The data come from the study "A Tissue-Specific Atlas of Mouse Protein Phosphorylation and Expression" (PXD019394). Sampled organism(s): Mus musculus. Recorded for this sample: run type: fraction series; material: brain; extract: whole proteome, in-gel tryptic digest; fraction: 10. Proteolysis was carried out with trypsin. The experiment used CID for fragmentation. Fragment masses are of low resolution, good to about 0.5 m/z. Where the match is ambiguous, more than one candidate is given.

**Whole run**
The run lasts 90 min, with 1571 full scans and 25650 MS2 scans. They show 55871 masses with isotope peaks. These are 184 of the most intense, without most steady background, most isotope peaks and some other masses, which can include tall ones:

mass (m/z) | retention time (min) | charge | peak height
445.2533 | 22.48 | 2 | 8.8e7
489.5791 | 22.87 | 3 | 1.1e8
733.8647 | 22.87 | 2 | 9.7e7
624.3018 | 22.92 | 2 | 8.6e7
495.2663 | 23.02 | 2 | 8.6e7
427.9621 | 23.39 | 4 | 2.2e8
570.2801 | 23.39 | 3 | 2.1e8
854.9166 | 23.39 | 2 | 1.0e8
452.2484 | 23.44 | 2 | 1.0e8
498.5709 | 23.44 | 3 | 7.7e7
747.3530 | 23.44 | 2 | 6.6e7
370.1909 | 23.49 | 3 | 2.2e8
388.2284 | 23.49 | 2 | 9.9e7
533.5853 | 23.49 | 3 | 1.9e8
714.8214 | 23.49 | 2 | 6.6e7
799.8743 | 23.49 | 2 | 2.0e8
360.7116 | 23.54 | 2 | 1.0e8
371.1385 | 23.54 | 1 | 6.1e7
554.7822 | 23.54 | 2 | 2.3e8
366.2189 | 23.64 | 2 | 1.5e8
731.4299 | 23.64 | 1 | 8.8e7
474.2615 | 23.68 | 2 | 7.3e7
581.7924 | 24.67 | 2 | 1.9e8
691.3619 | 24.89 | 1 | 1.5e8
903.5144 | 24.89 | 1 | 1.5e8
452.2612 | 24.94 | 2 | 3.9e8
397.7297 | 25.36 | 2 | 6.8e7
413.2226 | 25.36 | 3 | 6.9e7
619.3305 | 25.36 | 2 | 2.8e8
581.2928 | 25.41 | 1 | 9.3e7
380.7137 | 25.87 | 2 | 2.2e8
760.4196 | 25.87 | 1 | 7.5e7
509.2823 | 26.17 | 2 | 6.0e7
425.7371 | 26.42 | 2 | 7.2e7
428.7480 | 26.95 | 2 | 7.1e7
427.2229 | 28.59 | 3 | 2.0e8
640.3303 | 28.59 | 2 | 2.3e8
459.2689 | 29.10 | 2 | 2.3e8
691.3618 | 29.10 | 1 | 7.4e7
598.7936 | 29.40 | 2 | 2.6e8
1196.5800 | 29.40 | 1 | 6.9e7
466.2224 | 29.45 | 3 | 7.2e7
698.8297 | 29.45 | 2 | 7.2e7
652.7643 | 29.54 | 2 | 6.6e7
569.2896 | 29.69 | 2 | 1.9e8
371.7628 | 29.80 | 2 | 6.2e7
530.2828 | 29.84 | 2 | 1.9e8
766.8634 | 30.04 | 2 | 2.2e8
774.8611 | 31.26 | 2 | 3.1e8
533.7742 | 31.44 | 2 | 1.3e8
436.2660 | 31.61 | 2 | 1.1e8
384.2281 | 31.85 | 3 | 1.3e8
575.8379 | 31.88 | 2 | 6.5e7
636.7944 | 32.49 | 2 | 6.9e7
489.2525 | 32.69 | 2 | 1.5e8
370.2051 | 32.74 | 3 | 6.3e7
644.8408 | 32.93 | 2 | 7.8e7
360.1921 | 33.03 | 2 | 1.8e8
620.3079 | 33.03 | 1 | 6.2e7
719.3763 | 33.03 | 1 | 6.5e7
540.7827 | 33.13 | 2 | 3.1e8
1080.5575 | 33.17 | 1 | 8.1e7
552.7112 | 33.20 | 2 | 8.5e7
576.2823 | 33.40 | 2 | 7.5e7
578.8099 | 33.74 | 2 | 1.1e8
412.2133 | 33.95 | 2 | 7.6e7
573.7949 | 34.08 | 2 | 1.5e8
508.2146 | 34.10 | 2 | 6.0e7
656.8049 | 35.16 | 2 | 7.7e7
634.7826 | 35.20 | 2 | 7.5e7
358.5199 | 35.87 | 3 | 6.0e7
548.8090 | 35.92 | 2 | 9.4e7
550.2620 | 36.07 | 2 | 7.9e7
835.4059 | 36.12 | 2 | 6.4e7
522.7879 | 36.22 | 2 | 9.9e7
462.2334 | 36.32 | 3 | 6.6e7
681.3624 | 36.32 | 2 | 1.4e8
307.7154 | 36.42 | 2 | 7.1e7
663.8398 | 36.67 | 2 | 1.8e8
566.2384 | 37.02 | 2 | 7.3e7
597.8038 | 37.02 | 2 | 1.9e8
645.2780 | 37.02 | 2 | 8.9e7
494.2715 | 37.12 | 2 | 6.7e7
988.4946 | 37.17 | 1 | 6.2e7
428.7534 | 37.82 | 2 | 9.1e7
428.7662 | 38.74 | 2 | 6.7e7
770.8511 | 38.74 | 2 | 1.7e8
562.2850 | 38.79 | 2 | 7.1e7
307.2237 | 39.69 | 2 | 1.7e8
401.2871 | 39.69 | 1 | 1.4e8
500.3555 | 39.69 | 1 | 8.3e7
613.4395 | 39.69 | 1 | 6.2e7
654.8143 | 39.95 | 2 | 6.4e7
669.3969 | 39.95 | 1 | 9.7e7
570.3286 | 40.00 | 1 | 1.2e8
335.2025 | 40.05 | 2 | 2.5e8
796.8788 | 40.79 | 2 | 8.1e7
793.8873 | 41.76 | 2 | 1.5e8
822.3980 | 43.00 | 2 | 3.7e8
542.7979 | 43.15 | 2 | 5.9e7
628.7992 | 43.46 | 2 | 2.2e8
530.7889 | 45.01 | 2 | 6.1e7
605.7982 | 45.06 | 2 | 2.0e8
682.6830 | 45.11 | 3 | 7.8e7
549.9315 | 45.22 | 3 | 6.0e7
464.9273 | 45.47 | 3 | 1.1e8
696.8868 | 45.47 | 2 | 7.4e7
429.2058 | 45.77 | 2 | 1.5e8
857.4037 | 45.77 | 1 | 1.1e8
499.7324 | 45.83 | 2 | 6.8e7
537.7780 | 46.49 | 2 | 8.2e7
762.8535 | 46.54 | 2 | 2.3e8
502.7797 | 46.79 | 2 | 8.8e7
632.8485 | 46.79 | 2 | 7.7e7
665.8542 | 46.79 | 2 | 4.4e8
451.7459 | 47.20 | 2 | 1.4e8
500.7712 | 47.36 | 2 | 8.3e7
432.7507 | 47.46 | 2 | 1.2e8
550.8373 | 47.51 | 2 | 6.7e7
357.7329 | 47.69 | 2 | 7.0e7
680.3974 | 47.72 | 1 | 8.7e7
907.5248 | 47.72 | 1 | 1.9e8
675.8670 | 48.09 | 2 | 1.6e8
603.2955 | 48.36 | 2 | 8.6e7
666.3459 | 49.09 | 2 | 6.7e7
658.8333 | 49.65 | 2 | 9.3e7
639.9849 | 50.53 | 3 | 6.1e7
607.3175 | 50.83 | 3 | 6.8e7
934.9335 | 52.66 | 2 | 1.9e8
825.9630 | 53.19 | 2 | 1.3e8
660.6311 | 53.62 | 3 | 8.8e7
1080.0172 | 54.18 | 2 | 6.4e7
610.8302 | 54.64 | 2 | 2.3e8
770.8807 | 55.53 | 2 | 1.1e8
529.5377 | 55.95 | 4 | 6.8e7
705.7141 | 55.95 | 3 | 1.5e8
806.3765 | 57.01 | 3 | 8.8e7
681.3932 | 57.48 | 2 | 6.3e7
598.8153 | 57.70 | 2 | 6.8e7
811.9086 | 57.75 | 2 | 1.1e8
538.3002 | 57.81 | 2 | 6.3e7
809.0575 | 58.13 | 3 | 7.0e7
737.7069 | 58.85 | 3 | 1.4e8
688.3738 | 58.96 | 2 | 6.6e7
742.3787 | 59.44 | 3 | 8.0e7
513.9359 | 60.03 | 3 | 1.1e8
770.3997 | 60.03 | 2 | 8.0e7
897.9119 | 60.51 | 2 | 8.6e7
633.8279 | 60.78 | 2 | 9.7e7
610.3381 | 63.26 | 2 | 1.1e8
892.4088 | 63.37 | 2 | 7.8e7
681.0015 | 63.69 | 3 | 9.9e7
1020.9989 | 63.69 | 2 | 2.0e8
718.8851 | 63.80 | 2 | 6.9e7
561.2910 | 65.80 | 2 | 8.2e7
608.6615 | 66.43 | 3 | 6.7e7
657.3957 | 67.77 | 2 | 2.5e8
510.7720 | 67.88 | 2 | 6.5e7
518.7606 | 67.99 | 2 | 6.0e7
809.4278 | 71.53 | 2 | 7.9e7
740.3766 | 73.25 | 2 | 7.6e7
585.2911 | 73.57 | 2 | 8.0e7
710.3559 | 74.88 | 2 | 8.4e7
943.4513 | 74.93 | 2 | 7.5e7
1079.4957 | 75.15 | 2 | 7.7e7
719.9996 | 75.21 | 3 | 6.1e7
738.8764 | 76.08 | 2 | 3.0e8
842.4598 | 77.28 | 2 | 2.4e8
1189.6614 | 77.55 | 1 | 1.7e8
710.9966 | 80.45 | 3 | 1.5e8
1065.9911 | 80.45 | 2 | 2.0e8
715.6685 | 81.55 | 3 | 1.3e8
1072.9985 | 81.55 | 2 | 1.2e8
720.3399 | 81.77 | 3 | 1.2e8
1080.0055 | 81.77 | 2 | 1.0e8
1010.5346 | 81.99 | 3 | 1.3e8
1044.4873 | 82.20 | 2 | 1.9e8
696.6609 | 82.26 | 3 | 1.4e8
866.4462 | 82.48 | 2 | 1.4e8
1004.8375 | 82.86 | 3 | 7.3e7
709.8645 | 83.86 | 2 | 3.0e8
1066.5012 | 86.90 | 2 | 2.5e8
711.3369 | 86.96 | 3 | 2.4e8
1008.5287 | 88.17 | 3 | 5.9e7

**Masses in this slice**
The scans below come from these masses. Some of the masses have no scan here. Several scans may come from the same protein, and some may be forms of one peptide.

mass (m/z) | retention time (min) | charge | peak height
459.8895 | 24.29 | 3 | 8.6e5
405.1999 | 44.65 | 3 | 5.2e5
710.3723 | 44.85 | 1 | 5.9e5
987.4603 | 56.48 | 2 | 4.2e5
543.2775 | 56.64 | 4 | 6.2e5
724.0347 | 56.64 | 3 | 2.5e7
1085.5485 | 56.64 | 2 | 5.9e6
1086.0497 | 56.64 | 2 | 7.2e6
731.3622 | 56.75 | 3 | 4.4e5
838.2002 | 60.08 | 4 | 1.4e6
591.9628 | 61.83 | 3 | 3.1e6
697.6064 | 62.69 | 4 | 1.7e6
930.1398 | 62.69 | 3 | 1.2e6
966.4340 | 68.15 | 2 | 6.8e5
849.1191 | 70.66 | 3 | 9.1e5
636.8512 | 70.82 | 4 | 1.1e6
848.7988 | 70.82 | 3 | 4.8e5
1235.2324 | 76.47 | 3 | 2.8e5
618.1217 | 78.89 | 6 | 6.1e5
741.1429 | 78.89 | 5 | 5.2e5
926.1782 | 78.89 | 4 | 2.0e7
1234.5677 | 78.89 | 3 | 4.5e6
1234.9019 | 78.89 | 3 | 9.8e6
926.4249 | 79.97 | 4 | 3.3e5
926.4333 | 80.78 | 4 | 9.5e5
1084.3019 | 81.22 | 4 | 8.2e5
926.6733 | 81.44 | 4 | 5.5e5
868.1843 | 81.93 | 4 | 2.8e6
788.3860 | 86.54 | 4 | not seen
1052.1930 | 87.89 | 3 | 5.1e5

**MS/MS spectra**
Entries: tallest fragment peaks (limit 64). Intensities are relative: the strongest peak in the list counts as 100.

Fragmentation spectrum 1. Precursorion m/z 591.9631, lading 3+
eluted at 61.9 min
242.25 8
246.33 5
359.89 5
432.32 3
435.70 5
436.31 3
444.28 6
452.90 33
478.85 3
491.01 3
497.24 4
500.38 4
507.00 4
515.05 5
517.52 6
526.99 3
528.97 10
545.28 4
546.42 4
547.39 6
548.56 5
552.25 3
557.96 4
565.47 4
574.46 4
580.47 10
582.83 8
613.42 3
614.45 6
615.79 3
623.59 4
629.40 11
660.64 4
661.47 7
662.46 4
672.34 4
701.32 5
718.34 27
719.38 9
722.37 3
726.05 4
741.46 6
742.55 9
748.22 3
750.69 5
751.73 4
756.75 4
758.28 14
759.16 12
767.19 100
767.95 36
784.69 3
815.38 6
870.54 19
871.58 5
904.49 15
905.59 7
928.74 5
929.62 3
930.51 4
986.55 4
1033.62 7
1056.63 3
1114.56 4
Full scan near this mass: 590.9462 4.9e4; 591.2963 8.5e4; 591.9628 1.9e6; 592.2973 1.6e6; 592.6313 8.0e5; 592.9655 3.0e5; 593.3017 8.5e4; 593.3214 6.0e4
Peak assignments: 246.33 = y2, 432.32 = y3, 547.39 = y4, 661.47 = y5, 718.34 = y6, 904.49 = y7, 452.90 = y7^2, 1033.62 = y8, 517.52 = y8^2, 767.19 = y13^2, 242.25 = b2, 497.24 = b5, 741.46 = b7, 870.54 = b8, 1056.63 = b9, 528.97 = b9^2, 614.45 = b11^2, 758.28 = y13-H2O^2 or y13-NH3^2, 719.38 = y6 M+1, 871.58 = b8 M+1, 905.59 = y7 M+1
Assignment: LKPGTMIEWGNN(+0.98)WAR
Posterior probability: 75%
Competing matches: LKPGTMIEWGN(+0.98)NWAR, probability 25%
These differ only in where the modification sits.
Protein: Protein NipSnap homolog 1 (Nipsnap1, O55125)

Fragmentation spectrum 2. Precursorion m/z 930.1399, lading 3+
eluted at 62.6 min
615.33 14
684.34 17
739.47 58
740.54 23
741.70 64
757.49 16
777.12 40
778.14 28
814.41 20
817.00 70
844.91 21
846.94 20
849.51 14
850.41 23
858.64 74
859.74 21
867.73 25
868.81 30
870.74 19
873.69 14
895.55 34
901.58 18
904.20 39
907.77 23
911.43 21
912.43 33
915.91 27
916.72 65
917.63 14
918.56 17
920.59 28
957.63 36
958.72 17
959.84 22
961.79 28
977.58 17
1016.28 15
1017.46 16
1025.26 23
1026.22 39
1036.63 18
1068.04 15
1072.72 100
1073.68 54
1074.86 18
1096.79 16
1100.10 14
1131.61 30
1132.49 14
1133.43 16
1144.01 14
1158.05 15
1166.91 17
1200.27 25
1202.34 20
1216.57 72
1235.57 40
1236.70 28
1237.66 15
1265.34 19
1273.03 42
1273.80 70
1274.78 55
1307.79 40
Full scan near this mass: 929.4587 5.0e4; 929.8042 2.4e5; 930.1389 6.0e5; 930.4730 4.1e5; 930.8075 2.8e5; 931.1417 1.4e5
Peak assignments: 757.49 = y7, 870.74 = y8, 957.63 = y9, 1072.72 = y10, 1235.57 = y11, 912.43 = y16^2, 1025.26 = y18^2, 741.70 = b12^2, 916.72 = b15^2, 1131.61 = b19^2, 1216.57 = b21^2, 1273.03 = b22^2, 958.72 = y9 M+1, 1073.68 = y10 M+1
Assignment: IQFHN(+0.98)VKPEC(+57.02)LDAYN(+0.98)SLTEAVLPK
Posterior probability: 35%
Competing matches: IQ(+0.98)FHNVKPEC(+57.02)LDAYN(+0.98)SLTEAVLPK, probability 30%; IQFHNVKPEC(+57.02)LDAYN(+0.98)SLTEAVLPK picked at isotope +1, probability 20%
Protein: Protein NipSnap homolog 1 (Nipsnap1, O55125), if the peptide is right

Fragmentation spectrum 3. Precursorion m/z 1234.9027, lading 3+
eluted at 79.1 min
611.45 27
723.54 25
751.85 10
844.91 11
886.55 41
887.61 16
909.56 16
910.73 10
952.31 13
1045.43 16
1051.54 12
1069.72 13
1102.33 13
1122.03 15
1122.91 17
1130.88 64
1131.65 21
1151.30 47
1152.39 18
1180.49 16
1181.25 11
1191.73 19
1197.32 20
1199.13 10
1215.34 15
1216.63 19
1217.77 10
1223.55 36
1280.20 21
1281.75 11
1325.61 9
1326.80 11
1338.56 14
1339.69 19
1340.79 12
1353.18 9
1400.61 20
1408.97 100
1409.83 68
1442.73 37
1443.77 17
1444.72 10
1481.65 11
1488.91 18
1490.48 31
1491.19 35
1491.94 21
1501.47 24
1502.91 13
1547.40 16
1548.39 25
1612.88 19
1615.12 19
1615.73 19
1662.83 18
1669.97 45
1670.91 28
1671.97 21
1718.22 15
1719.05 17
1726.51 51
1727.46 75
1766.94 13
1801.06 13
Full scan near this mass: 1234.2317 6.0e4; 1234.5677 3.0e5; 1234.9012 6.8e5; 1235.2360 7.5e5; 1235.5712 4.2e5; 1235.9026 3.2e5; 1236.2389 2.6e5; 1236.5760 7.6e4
Peak assignments: 611.45 = y4, 909.56 = y7, 1339.69 = y11, 1502.91 = y12, 1130.88 = y18^2, 1408.97 = y23^2, 1490.48 = y24^2, 1548.39 = y25^2, 1612.88 = y26^2, 723.54 = b6, 886.55 = b7, 1442.73 = b12, 1325.61 = b11-H2O, 1662.83 = b28-H2O^2, 887.61 = b7 M+1, 910.73 = y7 M+1, 1340.79 = y11 M+1, 1443.77 = b12 M+1
Assignment: LHLDEDYPC(+57.02)SLVGNWNTWYGEQ(+0.98)DQAVHLWR
Posterior probability: 25%
Competing matches: LHLDEDYPC(+57.02)SLVGNWN(+0.98)TWYGEQDQAVHLWR, probability 20%; LHLDEDYPC(+57.02)SLVGNWNTWYGEQDQ(+0.98)AVHLWR, probability 10%
These differ only in where the modification sits.
Protein: Protein NipSnap homolog 1 (Nipsnap1, O55125), if the peptide is right

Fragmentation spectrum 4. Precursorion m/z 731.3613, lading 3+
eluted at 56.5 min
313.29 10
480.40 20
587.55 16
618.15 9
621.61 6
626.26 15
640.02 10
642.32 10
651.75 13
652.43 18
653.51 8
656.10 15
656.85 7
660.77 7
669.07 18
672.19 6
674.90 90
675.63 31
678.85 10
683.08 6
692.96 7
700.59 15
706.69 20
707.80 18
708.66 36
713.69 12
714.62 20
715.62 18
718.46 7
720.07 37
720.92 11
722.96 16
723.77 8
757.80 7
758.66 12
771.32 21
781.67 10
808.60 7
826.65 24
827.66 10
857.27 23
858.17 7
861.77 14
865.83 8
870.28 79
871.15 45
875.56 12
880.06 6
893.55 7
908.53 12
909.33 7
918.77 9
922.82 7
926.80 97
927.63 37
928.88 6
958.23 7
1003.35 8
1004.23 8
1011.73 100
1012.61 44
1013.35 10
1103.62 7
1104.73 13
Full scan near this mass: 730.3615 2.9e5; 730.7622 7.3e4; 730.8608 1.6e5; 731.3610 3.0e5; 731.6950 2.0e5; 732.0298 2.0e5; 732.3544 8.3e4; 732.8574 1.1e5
Peak assignments: 480.40 = y4, 652.43 = y6, 651.75 = y11^2, 708.66 = y12^2, 757.80 = y13^2, 826.65 = y14^2, 870.28 = y15^2, 926.80 = y16^2, 618.15 = y16^3, 1011.73 = y18^2, 674.90 = y18^3, 642.32 = b12^2, 706.69 = b13^2, 771.32 = b14^2, 857.27 = b16^2, 653.51 = y6 M+1
Assignment: AVGLISHVLEQNQEGDAAYR plus a sodium ion in place of a proton (+21.982 Da), site not determined
Posterior probability: 90%
Competing matches: none close
Protein: Methylglutaconyl-CoA hydratase, mitochondrial (Auh, Q9JLZ3)

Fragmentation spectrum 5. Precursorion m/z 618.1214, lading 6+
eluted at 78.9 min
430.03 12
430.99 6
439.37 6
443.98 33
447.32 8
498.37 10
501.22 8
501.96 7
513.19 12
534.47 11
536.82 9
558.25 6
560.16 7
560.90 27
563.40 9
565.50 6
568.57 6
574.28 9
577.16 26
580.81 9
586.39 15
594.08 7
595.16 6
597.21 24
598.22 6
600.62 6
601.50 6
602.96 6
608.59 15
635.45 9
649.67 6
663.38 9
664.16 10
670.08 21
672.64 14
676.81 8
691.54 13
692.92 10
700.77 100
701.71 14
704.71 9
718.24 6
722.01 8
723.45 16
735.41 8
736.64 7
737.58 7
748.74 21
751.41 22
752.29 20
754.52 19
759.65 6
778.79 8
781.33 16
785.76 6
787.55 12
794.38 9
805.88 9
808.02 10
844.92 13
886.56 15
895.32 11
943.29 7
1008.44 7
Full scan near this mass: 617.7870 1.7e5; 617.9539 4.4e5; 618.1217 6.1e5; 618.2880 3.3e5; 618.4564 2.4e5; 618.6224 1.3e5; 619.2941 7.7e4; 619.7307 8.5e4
Peak assignments: 577.16 = y9^2, 670.08 = y11^2, 735.41 = y17^3, 608.59 = b5, 723.45 = b6, 886.56 = b7, 443.98 = b7^2, 672.64 = b11^2, 722.01 = b12^2
Assignment: LHLDEDYPC(+57.02)SLVGNWNTWYGEQDQAVHLWR picked at isotope +2
Posterior probability: 30%
Competing matches: LHLDEDYPC(+57.02)SLVGN(+0.98)WNTWYGEQDQAVHLWR picked at isotope +1, probability 20%; LHLDEDYPC(+57.02)SLVGNWN(+0.98)TWYGEQDQAVHLWR picked at isotope +1, probability 10%; LHLDEDYPC(+57.02)SLVGNWNTWYGEQDQ(+0.98)AVHLWR picked at isotope +1, probability 10%
Either deamidation, or the instrument picked a heavier isotope.
Protein: Protein NipSnap homolog 1 (Nipsnap1, O55125), if the peptide is right

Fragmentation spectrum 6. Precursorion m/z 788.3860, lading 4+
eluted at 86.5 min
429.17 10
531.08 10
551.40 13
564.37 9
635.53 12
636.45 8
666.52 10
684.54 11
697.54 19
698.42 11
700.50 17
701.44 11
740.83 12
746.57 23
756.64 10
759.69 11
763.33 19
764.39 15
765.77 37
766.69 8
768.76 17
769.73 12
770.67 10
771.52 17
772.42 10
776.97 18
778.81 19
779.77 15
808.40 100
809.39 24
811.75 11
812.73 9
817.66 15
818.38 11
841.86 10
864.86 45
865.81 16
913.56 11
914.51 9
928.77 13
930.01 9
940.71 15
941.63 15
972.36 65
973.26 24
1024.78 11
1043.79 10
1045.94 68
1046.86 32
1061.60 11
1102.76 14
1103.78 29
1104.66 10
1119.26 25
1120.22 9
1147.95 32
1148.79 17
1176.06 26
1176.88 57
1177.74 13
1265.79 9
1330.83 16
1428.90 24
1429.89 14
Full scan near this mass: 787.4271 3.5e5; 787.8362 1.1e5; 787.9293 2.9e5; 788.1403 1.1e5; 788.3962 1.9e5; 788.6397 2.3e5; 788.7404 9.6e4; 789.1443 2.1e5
Peak assignments: 1428.90 = y11, 808.40 = y13^2, 864.86 = y14^2, 928.77 = y15^2, 972.36 = y16^2, 1045.94 = y17^2, 697.54 = y17^3, 1119.26 = y18^2, 746.57 = y18^3, 1147.95 = y19^2, 765.77 = y19^3, 1176.06 = y20^2, 1061.60 = b10, 768.76 = b14^2, 817.66 = y21^3 or y6, 1429.89 = y11 M+1
Assignment: QEN(+0.98)QEAVGGFFSQIGELYVVHHLWAYK
Posterior probability: 35%
Competing matches: Q(+0.98)ENQEAVGGFFSQIGELYVVHHLWAYK, probability 20%; QENQ(+0.98)EAVGGFFSQIGELYVVHHLWAYK, probability 10%
These differ only in where the modification sits.
Protein: Protein NipSnap homolog 1 (Nipsnap1, O55125), if the peptide is right

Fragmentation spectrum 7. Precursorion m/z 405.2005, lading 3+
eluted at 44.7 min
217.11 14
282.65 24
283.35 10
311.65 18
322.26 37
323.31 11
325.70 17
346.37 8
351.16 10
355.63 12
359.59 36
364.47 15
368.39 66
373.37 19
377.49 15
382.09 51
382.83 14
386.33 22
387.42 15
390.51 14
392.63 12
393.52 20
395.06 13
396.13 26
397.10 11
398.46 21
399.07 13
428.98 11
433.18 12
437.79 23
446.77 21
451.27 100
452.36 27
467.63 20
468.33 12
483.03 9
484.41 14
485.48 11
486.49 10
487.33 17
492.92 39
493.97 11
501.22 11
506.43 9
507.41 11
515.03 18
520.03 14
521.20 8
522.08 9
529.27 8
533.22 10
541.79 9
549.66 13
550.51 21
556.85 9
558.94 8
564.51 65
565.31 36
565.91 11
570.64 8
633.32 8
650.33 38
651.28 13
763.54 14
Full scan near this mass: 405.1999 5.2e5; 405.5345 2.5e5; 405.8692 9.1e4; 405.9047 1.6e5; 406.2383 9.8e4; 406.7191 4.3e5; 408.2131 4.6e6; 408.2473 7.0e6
Peak assignments: 322.26 = y2, 451.27 = y3, 564.51 = y4, 364.47 = y5^2, 428.98 = y6^2, 492.92 = y7^2, 487.33 = b4, 650.33 = b5, 325.70 = b5^2, 382.09 = b6^2, 446.77 = b7^2, 452.36 = y3 M+1, 651.28 = b5 M+1
Assignment: N(+0.98)NKEYLEFR
Posterior probability: 50%
Competing matches: NN(+0.98)KEYLEFR, probability 45%
These differ only in where the modification sits.
Protein: Protein NipSnap homolog 1 (Nipsnap1, O55125)

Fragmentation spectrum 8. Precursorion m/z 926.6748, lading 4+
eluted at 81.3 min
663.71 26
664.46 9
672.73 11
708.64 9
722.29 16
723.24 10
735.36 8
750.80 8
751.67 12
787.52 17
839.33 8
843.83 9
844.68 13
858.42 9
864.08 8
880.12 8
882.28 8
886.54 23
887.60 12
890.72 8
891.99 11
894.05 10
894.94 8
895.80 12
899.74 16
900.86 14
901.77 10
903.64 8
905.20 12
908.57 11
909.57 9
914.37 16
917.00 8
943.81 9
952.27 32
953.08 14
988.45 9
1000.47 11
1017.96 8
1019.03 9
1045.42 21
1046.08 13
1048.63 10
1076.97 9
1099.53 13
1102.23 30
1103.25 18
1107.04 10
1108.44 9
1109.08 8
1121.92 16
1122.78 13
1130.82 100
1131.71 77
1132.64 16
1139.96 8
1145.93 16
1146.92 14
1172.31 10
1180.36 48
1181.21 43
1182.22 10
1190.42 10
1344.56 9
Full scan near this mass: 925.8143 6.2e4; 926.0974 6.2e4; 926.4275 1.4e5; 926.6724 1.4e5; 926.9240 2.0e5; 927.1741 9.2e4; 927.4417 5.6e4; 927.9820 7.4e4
Peak assignments: 952.27 = y15^2, 1045.42 = y16^2, 1130.82 = y18^2, 1180.36 = y19^2
Assignment: LHLDEDYPC(+57.02)SLVGNWN(+0.98)TWYGEQDQAVHLWR picked at isotope +1
Posterior probability: 25%
Competing matches: LHLDEDYPC(+57.02)SLVGN(+0.98)WNTWYGEQDQAVHLWR picked at isotope +1, probability 15%; LHLDEDYPC(+57.02)SLVGN(+0.98)WN(+0.98)TWYGEQDQAVHLWR, probability 10%
Either deamidation, or the instrument picked a heavier isotope.
Protein: Protein NipSnap homolog 1 (Nipsnap1, O55125), if the peptide is right

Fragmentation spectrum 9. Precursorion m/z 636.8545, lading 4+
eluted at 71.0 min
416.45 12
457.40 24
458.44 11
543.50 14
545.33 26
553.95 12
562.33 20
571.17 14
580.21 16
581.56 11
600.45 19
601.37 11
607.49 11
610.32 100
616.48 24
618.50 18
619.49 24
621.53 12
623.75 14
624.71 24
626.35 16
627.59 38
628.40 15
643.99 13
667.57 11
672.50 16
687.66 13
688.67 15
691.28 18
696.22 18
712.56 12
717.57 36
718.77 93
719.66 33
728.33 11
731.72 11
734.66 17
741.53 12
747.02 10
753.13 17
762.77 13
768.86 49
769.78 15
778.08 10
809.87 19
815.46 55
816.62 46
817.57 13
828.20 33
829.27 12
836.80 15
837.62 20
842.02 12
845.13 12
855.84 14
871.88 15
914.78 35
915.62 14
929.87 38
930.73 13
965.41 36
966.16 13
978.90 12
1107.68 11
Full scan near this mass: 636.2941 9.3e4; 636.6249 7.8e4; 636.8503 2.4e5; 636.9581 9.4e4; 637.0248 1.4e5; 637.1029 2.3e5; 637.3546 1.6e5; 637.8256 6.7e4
Peak assignments: 416.45 = y3, 545.33 = y4, 616.48 = y5, 457.40 = y8^2, 688.67 = y12^2, 753.13 = y13^2, 914.78 = y16^2, 610.32 = y16^3, 768.86 = y20^3, 618.50 = b5, 717.57 = b6, 929.87 = b16^2, 965.41 = b17^2, 600.45 = b5-H2O
Assignment: KIQFTVPLLEPHLDPEAAEQIR
Posterior probability: 90%
Competing matches: none close
Protein: Protein phosphatase 1 regulatory subunit 1A (Ppp1r1a, Q9ERT9)

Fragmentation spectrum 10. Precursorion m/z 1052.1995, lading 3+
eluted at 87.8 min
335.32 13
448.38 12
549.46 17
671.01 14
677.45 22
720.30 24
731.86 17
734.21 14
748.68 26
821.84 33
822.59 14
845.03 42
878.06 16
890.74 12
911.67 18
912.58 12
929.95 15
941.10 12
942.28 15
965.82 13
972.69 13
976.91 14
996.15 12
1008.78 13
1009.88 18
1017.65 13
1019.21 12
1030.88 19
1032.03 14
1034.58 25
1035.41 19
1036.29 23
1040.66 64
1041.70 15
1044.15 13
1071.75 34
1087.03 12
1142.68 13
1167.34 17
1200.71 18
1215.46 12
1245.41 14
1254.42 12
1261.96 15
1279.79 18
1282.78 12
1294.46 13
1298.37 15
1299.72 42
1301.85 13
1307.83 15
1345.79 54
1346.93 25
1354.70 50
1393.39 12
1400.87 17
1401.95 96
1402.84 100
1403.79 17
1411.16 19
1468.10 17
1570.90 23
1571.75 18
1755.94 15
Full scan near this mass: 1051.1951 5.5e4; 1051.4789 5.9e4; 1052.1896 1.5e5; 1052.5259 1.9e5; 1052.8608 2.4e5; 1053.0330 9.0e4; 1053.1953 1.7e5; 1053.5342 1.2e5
Peak assignments: 335.32 = y3, 448.38 = y4, 549.46 = y5, 677.45 = y6, 911.67 = y8, 1071.75 = y9, 1142.68 = y10, 1034.58 = y19^2, 1279.79 = y23^2, 972.69 = b9, 1200.71 = b11, 1299.72 = b12, 1570.90 = b15, 821.84 = b16^2, 1282.78 = b12-NH3, 1401.95 = b26-H2O^2, 878.06 = y16^2 or b17^2, 1400.87 = b13 or y12, 912.58 = y8 M+1, 1571.75 = b15 M+1
Assignment: LAINQGM(+15.99)EVDLVTGLAIEEAC(+57.02)YAQTISTK
Posterior probability: 90%
Competing matches: none close
Protein: Methylglutaconyl-CoA hydratase, mitochondrial (Auh, Q9JLZ3)

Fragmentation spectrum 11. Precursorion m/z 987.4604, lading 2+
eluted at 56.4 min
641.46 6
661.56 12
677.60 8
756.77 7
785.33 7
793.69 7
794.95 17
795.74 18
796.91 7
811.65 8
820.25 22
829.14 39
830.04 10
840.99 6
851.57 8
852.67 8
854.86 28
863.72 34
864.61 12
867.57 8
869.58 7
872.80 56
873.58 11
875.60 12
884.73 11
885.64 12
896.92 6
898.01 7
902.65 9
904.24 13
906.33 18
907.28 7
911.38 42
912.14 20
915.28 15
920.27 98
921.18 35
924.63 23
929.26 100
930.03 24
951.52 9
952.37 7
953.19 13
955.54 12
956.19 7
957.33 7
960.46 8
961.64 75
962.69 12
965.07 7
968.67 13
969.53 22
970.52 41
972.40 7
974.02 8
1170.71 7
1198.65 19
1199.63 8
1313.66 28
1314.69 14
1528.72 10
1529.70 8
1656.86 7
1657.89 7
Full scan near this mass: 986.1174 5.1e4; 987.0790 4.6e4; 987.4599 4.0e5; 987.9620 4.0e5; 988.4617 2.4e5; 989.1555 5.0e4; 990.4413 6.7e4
Peak assignments: 661.56 = y7, 1198.65 = b11, 1313.66 = b12, 1528.72 = b14, 1656.86 = b16, 829.14 = b16^2, 929.26 = b18^2, 969.53 = y10-NH3, 970.52 = b9-H2O, 960.46 = a9, 872.80 = y17^2 or b17^2, 1199.63 = b11 M+1, 1314.69 = b12 M+1, 1529.70 = b14 M+1, 1657.89 = b16 M+1
Assignment: TEDSSAHM(+15.99)LPLDSQGASLV
Posterior probability: 90%
Competing matches: none close
Protein: Protein phosphatase 1 regulatory subunit 1A (Ppp1r1a, Q9ERT9)

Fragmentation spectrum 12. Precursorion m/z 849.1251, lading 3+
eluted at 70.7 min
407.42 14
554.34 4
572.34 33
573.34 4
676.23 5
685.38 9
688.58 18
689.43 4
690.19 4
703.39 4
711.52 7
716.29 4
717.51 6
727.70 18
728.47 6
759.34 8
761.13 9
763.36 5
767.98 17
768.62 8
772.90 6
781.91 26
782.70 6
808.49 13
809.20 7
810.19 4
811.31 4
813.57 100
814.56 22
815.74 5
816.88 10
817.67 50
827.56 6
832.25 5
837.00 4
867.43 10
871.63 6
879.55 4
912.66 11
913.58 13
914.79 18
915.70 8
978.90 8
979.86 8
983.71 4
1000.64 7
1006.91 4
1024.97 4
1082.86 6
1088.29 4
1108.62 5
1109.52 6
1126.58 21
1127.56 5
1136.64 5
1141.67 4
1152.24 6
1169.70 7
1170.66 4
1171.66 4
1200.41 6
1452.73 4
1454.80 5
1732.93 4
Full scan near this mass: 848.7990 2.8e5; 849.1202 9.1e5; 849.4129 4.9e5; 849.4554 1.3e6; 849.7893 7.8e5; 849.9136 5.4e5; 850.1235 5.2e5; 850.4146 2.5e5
Peak assignments: 913.58 = y8, 1141.67 = y10, 688.58 = y12^2, 914.79 = y16^2, 1088.29 = y19^2, 816.88 = b14^2
Assignment: KIQ(+0.98)FTVPLLEPHLDPEAAEQIR
Posterior probability: 70%
Competing matches: KIQFTVPLLEPHLDPEAAEQIR picked at isotope +1, probability 15%
Protein: Protein phosphatase 1 regulatory subunit 1A (Ppp1r1a, Q9ERT9)

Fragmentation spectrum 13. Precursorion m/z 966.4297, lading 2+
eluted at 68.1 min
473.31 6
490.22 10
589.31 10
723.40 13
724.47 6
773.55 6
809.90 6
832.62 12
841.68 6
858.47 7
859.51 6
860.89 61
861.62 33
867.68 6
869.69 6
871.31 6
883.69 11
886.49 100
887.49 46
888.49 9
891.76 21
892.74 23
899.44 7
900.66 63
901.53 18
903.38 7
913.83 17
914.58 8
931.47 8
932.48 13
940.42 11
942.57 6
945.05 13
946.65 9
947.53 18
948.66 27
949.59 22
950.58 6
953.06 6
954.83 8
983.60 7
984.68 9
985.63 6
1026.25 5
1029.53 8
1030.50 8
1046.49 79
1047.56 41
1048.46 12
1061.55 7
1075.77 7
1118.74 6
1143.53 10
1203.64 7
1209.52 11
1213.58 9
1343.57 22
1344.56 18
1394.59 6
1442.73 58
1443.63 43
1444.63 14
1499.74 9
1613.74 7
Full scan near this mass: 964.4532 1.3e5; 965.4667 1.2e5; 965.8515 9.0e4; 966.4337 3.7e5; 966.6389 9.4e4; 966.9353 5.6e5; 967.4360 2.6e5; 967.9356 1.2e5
Peak assignments: 490.22 = y4, 589.31 = y5, 1046.49 = y9, 1209.52 = y10, 723.40 = b6, 886.49 = b7, 983.60 = b8, 1143.53 = b9, 1343.57 = b11, 1442.73 = b12, 1499.74 = b13, 1613.74 = b14, 900.66 = b15^2, 473.31 = y4-NH3, 931.47 = y8-H2O, 932.48 = y8-NH3, 1029.53 = y9-NH3, 858.47 = a7, 724.47 = b6 M+1, 887.49 = b7 M+1, 1047.56 = y9 M+1, 1344.56 = b11 M+1, 1443.63 = b12 M+1
Assignment: LHLDEDYPC(+57.02)SLVGNWN
Posterior probability: 99%
Competing matches: none close
Protein: Protein NipSnap homolog 1 (Nipsnap1, O55125)

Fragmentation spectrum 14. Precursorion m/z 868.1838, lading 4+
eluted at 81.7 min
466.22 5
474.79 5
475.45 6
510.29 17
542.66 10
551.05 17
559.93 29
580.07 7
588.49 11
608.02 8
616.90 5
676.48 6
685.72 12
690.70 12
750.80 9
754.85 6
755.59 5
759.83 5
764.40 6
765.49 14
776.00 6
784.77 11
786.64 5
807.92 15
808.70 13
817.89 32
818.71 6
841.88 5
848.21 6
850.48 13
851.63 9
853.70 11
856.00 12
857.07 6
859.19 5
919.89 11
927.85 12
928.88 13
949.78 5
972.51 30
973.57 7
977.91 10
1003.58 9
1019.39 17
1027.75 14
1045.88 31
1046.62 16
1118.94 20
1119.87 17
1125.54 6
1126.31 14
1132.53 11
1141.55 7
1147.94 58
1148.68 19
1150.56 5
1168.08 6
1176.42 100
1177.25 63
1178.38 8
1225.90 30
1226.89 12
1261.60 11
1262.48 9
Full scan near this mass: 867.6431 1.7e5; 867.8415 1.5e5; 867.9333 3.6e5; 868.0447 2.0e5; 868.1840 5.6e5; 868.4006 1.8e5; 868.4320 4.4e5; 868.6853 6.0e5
Peak assignments: 817.89 = y6, 972.51 = y16^2, 1045.88 = y17^2, 1147.94 = y19^2, 1176.42 = y20^2, 1225.90 = y21^2, 1261.60 = y22^2, 1118.94 = b9, 690.70 = b12^2, 818.71 = y6 M+1, 1119.87 = b9 M+1
Assignment: YRQENQEAVGGFFSQIGELYVVHHLWAYK picked at isotope +1
Posterior probability: 40%
Competing matches: YRQENQEAVGGFFSQ(+0.98)IGELYVVHHLWAYK, probability 30%
Protein: Protein NipSnap homolog 1 (Nipsnap1, O55125), if the peptide is right

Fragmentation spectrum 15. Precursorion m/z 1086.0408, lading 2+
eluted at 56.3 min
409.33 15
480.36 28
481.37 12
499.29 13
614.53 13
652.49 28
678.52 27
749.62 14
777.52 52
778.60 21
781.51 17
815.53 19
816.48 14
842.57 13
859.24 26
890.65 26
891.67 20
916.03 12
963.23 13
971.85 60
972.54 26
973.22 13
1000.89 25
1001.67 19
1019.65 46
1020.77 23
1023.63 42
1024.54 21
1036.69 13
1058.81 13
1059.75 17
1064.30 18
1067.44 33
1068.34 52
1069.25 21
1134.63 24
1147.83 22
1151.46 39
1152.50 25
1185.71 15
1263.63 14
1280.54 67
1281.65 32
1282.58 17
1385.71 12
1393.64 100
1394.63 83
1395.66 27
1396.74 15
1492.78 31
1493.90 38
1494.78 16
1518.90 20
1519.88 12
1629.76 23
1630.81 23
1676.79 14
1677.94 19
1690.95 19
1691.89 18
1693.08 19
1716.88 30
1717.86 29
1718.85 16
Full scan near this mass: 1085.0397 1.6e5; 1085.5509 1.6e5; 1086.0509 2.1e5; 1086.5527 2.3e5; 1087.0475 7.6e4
Peak assignments: 409.33 = y3, 480.36 = y4, 652.49 = y6, 781.51 = y7, 1024.54 = y9, 1281.65 = y11, 1493.90 = y13, 1630.81 = y14, 1717.86 = y15, 916.03 = y16^2, 972.54 = y17^2, 678.52 = b7, 777.52 = b8, 890.65 = b9, 1019.65 = b10, 1147.83 = b11, 1519.88 = b14, 1263.63 = y11-H2O, 749.62 = a8, 481.37 = y4 M+1, 778.60 = b8 M+1, 1020.77 = b10 M+1, 1282.58 = y11 M+1, 1494.78 = y13 M+1, 1718.85 = y15 M+1
Assignment: AVGLISHVLEQNQ(+0.98)EGDAAYR
Posterior probability: 50%
Competing matches: AVGLISHVLEQN(+0.98)QEGDAAYR, probability 20%; AVGLISHVLEQ(+0.98)NQEGDAAYR, probability 15%; AVGLISHVLEQNQEGDAAYR picked at isotope +1, probability 15%
Protein: Methylglutaconyl-CoA hydratase, mitochondrial (Auh, Q9JLZ3)

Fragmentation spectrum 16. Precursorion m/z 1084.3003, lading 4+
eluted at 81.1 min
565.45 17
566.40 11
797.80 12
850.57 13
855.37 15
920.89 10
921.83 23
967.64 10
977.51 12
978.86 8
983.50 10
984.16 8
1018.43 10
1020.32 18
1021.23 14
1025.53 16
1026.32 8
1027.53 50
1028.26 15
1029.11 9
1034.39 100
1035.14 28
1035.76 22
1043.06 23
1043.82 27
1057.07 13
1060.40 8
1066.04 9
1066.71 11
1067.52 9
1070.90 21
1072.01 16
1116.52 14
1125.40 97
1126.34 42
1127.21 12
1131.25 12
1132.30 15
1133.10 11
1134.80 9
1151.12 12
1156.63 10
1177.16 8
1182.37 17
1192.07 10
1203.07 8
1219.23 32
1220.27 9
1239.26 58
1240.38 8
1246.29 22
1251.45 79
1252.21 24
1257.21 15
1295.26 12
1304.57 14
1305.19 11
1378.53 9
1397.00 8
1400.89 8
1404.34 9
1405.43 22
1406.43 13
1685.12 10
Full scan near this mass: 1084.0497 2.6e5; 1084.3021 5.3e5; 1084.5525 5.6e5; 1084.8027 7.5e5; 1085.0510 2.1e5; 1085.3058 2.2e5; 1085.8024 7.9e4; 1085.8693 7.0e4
Peak assignments: 565.45 = y5, 850.57 = y8, 1304.57 = y12, 1027.53 = y19^2, 1125.40 = y21^2, 1182.37 = y22^2, 1239.26 = y23^2, 1043.06 = b18^2, 1132.30 = b20-H2O^2, 1219.23 = y33^3 or b33^3, 1405.43 = y13 or y26^2
Assignment: EPILNIHDLTQIHSDMNLPVPDPILLTN(+0.98)SHDGLDGPTYK
Posterior probability: 70%
Competing matches: none close
Protein: Proteasome activator complex subunit 3 (Psme3, P61290), if the peptide is right

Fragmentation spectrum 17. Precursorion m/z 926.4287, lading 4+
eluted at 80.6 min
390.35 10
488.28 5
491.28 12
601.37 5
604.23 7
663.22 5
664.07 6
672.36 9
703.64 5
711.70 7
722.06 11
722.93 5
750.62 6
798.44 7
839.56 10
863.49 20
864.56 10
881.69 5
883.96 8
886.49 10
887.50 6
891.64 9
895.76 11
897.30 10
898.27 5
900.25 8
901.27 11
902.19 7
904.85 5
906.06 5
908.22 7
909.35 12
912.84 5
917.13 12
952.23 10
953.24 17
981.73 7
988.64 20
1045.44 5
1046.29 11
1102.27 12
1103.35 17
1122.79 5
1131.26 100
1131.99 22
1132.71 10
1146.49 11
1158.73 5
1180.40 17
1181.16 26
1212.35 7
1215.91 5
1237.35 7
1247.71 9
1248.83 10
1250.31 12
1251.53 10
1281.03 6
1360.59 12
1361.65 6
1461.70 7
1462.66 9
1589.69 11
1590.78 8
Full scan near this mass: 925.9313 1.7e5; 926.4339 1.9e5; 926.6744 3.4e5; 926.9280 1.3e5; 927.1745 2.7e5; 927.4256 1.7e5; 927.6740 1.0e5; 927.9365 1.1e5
Peak assignments: 909.35 = y7, 1045.44 = y16^2, 1131.26 = y18^2, 1180.40 = y19^2, 1237.35 = y20^2, 1360.59 = y22^2, 886.49 = b7, 672.36 = b11^2, 722.06 = b12^2, 750.62 = b13^2, 900.25 = b15^2, 1461.70 = b24^2, 891.64 = b15-H2O^2 or y7-H2O, 887.50 = b7 M+1
Assignment: LHLDEDYPC(+57.02)SLVGNWN(+0.98)TWYGEQDQAVHLWR
Posterior probability: 35%
Competing matches: LHLDEDYPC(+57.02)SLVGNWNTWYGEQ(+0.98)DQAVHLWR, probability 25%; LHLDEDYPC(+57.02)SLVGN(+0.98)WNTWYGEQDQAVHLWR, probability 5%; LHLDEDYPC(+57.02)SLVGNWNTWYGEQDQ(+0.98)AVHLWR, probability 5%
These differ only in where the modification sits.
Protein: Protein NipSnap homolog 1 (Nipsnap1, O55125), if the peptide is right

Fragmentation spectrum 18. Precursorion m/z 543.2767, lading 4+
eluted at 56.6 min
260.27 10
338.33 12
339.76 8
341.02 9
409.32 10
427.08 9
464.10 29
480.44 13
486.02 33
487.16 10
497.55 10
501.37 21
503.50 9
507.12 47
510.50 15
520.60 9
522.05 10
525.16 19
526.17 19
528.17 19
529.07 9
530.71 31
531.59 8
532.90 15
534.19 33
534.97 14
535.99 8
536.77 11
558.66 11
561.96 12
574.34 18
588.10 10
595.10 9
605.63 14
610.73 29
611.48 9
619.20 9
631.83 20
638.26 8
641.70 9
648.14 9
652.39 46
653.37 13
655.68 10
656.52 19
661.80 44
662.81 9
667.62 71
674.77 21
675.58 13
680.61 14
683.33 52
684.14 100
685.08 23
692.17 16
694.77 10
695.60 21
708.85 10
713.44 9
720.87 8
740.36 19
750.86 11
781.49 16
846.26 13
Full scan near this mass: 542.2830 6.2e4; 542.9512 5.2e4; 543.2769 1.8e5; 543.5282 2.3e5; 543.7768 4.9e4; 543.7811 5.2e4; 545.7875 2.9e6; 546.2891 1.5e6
Against scan 4, the neutral mass is about 21.98 Da lighter. Shared peaks include that scan's y4 and y6. Shifted by that mass, divided by the ion's charge: that scan's b13^2 to 695.60, b16^2 to 846.26, y18^3 to 667.62.
Peak assignments: 338.33 = y2, 409.32 = y3, 480.44 = y4, 595.10 = y5, 652.39 = y6, 781.49 = y7, 667.62 = y18^3, 339.76 = b7^2, 510.50 = b10^2, 574.34 = b11^2, 695.60 = b13^2, 846.26 = b16^2, 653.37 = y6 M+1
Assignment: AVGLISHVLEQNQEGDAAYR
Posterior probability: 99%
Competing matches: none close
Protein: Methylglutaconyl-CoA hydratase, mitochondrial (Auh, Q9JLZ3)

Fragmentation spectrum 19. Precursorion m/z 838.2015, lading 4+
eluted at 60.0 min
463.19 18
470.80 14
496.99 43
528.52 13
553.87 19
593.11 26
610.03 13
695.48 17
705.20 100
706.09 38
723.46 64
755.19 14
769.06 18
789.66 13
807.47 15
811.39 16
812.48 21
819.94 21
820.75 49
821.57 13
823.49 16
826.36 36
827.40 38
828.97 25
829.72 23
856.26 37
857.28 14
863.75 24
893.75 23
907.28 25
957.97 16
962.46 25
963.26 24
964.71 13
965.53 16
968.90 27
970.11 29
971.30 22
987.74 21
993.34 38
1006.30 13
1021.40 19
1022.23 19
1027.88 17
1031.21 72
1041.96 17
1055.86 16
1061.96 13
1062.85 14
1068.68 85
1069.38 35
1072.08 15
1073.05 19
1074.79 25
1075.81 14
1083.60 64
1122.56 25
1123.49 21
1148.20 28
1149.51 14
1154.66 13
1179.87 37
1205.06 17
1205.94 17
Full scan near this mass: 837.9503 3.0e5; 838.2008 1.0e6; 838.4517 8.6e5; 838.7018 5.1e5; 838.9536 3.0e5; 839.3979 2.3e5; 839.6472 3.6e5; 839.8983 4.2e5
Peak assignments: 528.52 = y9^2, 863.75 = y15^2, 907.28 = y16^2, 1072.08 = y19^2, 1122.56 = y20^2, 496.99 = b9^2, 705.20 = b13^2, 769.06 = b14^2, 812.48 = b15^2, 856.26 = b16^2, 1205.06 = b22^2
Assignment: RRPTPATLVLTSDQSSPEIDEDRIPNSLLK picked at isotope +1
Posterior probability: 90%
Competing matches: none close
Protein: Protein phosphatase 1 regulatory subunit 1A (Ppp1r1a, Q9ERT9)

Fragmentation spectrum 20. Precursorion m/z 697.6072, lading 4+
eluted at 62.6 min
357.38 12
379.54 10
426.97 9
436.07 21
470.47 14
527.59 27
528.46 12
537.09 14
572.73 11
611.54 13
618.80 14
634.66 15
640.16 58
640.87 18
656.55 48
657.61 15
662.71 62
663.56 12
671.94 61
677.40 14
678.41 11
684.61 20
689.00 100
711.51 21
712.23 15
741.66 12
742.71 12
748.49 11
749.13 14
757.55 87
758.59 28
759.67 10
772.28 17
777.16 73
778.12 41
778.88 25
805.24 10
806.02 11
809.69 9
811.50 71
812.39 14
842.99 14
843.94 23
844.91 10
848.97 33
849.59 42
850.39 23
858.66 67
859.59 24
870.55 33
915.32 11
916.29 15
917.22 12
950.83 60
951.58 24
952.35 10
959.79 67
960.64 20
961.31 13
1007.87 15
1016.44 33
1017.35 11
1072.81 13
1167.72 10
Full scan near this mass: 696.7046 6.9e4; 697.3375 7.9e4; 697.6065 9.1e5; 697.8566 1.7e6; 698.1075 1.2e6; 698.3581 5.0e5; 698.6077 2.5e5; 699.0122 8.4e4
Peak assignments: 357.38 = y3, 527.59 = y5, 656.55 = y6, 757.55 = y7, 379.54 = y7^2, 870.55 = y8, 436.07 = y8^2, 1072.81 = y10, 537.09 = y10^2, 961.31 = y17^2, 741.66 = b12^2, 777.16 = b13^2, 858.66 = b14^2, 916.29 = b15^2, 959.79 = b16^2, 1016.44 = b17^2, 811.50 = b21^3, 848.97 = b22^3, 640.16 = b16^3 or b5, 528.46 = y5 M+1, 657.61 = y6 M+1, 758.59 = y7 M+1
Assignment: IQFHNVKPEC(+57.02)LDAYN(+0.98)SLTEAVLPK
Posterior probability: 45%
Competing matches: IQFHN(+0.98)VKPEC(+57.02)LDAYNSLTEAVLPK, probability 30%; IQ(+0.98)FHNVKPEC(+57.02)LDAYNSLTEAVLPK, probability 10%; IQFHNVKPEC(+57.02)LDAYNSLTEAVLPK picked at isotope +1, probability 5%
Protein: Protein NipSnap homolog 1 (Nipsnap1, O55125)

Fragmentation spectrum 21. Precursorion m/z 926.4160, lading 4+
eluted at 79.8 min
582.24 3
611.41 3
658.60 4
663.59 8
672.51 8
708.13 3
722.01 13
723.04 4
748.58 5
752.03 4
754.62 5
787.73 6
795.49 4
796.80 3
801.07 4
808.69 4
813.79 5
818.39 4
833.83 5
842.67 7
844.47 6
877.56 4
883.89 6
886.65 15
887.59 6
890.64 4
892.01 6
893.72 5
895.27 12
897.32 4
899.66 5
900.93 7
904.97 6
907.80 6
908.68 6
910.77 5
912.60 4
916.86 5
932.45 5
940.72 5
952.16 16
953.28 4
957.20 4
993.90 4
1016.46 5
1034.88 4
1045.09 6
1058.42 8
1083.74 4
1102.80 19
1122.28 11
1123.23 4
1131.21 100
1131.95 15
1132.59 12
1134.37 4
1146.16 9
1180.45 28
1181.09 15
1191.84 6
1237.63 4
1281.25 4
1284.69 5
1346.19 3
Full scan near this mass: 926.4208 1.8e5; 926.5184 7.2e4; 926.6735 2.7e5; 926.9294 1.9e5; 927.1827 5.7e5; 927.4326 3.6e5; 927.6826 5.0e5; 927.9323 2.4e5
Peak assignments: 611.41 = y4, 895.27 = y14^2, 952.16 = y15^2, 1045.09 = y16^2, 1102.80 = y17^2, 1131.21 = y18^2, 1180.45 = y19^2, 722.01 = b12^2, 1122.28 = y18-H2O^2
Assignment: LHLDEDYPC(+57.02)SLVGN(+0.98)WNTWYGEQDQAVHLWR
Posterior probability: 60%
Competing matches: LHLDEDYPC(+57.02)SLVGNWNTWYGEQDQ(+0.98)AVHLWR, probability 10%; LHLDEDYPC(+57.02)SLVGNWN(+0.98)TWYGEQDQAVHLWR, probability 5%
These differ only in where the modification sits.
Protein: Protein NipSnap homolog 1 (Nipsnap1, O55125), if the peptide is right

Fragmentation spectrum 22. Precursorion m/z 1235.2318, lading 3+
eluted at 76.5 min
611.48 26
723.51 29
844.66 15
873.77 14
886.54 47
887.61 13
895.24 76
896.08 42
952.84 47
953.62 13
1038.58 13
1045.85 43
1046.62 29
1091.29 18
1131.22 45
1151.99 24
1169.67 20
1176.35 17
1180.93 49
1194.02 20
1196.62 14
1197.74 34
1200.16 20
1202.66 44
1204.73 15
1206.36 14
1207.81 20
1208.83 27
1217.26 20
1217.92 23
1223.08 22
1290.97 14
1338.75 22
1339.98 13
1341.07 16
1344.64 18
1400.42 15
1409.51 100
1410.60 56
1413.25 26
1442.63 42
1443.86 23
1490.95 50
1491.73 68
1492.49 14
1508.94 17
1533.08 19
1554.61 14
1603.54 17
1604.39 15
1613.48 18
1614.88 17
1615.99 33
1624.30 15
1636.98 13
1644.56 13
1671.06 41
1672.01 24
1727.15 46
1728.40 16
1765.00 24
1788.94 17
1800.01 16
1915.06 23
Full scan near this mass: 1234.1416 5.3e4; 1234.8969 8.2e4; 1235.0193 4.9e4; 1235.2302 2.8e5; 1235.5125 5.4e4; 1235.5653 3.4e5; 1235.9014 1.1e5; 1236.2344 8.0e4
Peak assignments: 611.48 = y4, 1338.75 = y11, 844.66 = y13^2, 1788.94 = y14, 895.24 = y14^2, 952.84 = y15^2, 1045.85 = y16^2, 1180.93 = y19^2, 1409.51 = y23^2, 1490.95 = y24^2, 1613.48 = y26^2, 1671.06 = y27^2, 1727.15 = y28^2, 1197.74 = y29^3, 723.51 = b6, 886.54 = b7, 1442.63 = b12, 1614.88 = b14, 1615.99 = b27^2, 887.61 = b7 M+1
Assignment: LHLDEDYPC(+57.02)SLVGN(+0.98)WN(+0.98)TWYGEQDQAVHLWR
Posterior probability: 40%
Competing matches: LHLDEDYPC(+57.02)SLVGNWN(+0.98)TWYGEQDQAVHLWR picked at isotope +1, probability 25%; LHLDEDYPC(+57.02)SLVGNWN(+0.98)TWYGEQ(+0.98)DQAVHLWR, probability 10%; LHLDEDYPC(+57.02)SLVGNWN(+0.98)TWYGEQDQ(+0.98)AVHLWR, probability 10%
Protein: Protein NipSnap homolog 1 (Nipsnap1, O55125), if the peptide is right

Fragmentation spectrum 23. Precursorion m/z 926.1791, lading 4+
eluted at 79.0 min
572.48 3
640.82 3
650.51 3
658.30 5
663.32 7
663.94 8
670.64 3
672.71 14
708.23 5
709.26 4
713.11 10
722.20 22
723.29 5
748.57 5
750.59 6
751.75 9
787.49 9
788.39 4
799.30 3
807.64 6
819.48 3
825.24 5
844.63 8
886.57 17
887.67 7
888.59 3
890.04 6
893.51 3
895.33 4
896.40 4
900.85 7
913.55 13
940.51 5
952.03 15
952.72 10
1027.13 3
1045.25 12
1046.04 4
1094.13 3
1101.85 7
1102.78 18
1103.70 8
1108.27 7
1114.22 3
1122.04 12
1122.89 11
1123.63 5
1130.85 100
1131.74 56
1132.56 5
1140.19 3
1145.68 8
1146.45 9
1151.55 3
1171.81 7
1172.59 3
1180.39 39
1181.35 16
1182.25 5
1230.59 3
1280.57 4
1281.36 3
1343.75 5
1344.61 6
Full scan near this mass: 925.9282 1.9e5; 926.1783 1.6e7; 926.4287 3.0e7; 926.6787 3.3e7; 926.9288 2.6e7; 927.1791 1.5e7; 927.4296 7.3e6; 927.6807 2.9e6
Peak assignments: 751.75 = y12^2, 844.63 = y13^2, 952.03 = y15^2, 1045.25 = y16^2, 1130.85 = y18^2, 1180.39 = y19^2, 886.57 = b7, 1230.59 = b10, 672.71 = b11^2, 722.20 = b12^2, 887.67 = b7 M+1
Assignment: LHLDEDYPC(+57.02)SLVGNWNTWYGEQDQAVHLWR
Posterior probability: 99%
Competing matches: none close
Protein: Protein NipSnap homolog 1 (Nipsnap1, O55125)

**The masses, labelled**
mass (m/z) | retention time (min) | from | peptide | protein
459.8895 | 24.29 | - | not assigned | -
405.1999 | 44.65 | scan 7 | N(+0.98)NKEYLEFR (site uncertain) | Nipsnap1
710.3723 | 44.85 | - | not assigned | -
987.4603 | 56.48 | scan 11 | TEDSSAHM(+15.99)LPLDSQGASLV | Ppp1r1a
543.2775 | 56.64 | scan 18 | AVGLISHVLEQNQEGDAAYR | Auh
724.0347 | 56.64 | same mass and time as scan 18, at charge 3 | AVGLISHVLEQNQEGDAAYR | Auh
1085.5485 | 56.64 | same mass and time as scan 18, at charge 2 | AVGLISHVLEQNQEGDAAYR | Auh
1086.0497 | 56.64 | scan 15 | AVGLISHVLEQNQ(+0.98)EGDAAYR (modification uncertain) | Auh
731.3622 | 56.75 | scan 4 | AVGLISHVLEQNQEGDAAYR, carrying a sodium ion in place of a proton (+21.982 Da) at an undetermined site | Auh
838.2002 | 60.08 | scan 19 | RRPTPATLVLTSDQSSPEIDEDRIPNSLLK picked at isotope +1 | Ppp1r1a
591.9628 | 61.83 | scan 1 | LKPGTMIEWGNN(+0.98)WAR (site uncertain) | Nipsnap1
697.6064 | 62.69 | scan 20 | IQFHNVKPEC(+57.02)LDAYN(+0.98)SLTEAVLPK (modification uncertain) | Nipsnap1
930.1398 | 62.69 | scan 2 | IQFHN(+0.98)VKPEC(+57.02)LDAYN(+0.98)SLTEAVLPK (only a guess) | Nipsnap1, if the peptide is right
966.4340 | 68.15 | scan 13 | LHLDEDYPC(+57.02)SLVGNWN | Nipsnap1
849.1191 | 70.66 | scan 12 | KIQ(+0.98)FTVPLLEPHLDPEAAEQIR (modification uncertain) | Ppp1r1a
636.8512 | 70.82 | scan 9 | KIQFTVPLLEPHLDPEAAEQIR | Ppp1r1a
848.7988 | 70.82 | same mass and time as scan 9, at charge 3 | KIQFTVPLLEPHLDPEAAEQIR | Ppp1r1a
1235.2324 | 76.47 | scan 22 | LHLDEDYPC(+57.02)SLVGN(+0.98)WN(+0.98)TWYGEQDQAVHLWR (only a guess) | Nipsnap1, if the peptide is right
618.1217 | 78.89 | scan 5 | LHLDEDYPC(+57.02)SLVGNWNTWYGEQDQAVHLWR picked at isotope +2 (only a guess) | Nipsnap1, if the peptide is right
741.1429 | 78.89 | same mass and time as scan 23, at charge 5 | LHLDEDYPC(+57.02)SLVGNWNTWYGEQDQAVHLWR | Nipsnap1
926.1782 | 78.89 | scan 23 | LHLDEDYPC(+57.02)SLVGNWNTWYGEQDQAVHLWR | Nipsnap1
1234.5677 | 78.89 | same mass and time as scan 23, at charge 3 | LHLDEDYPC(+57.02)SLVGNWNTWYGEQDQAVHLWR | Nipsnap1
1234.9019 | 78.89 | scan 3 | LHLDEDYPC(+57.02)SLVGNWNTWYGEQ(+0.98)DQAVHLWR (only a guess) | Nipsnap1, if the peptide is right
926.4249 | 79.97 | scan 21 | LHLDEDYPC(+57.02)SLVGN(+0.98)WNTWYGEQDQAVHLWR (uncertain) | Nipsnap1, if the peptide is right
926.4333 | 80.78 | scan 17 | LHLDEDYPC(+57.02)SLVGNWN(+0.98)TWYGEQDQAVHLWR (only a guess) | Nipsnap1, if the peptide is right
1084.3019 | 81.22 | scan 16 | EPILNIHDLTQIHSDMNLPVPDPILLTN(+0.98)SHDGLDGPTYK (uncertain) | Psme3, if the peptide is right
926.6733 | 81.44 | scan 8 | LHLDEDYPC(+57.02)SLVGNWN(+0.98)TWYGEQDQAVHLWR picked at isotope +1 (only a guess) | Nipsnap1, if the peptide is right
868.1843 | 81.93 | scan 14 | YRQENQEAVGGFFSQIGELYVVHHLWAYK picked at isotope +1 (only a guess) | Nipsnap1, if the peptide is right
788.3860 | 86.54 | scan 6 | QEN(+0.98)QEAVGGFFSQIGELYVVHHLWAYK (only a guess) | Nipsnap1, if the peptide is right
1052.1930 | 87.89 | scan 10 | LAINQGM(+15.99)EVDLVTGLAIEEAC(+57.02)YAQTISTK | Auh

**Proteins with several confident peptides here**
- Scans 1, 7, 13, 20 and 23: 5 peptides of Protein NipSnap homolog 1 (Nipsnap1, O55125). These scans cover residues 74-127, 144-152 and 192-206 of its 284 residues. Scans 2, 3, 5, 6, 8, 14, 17, 21 and 22 may belong here too.
- Scans 4, 10, 15 and 18: 2 peptides of Methylglutaconyl-CoA hydratase, mitochondrial (Auh, Q9JLZ3). These scans cover residues 225-244 and 266-294 of its 314 residues.
- Scans 9, 11, 12 and 19: 3 peptides of Protein phosphatase 1 regulatory subunit 1A (Ppp1r1a, Q9ERT9). These scans cover residues 9-30, 32-61 and 153-171 of its 171 residues.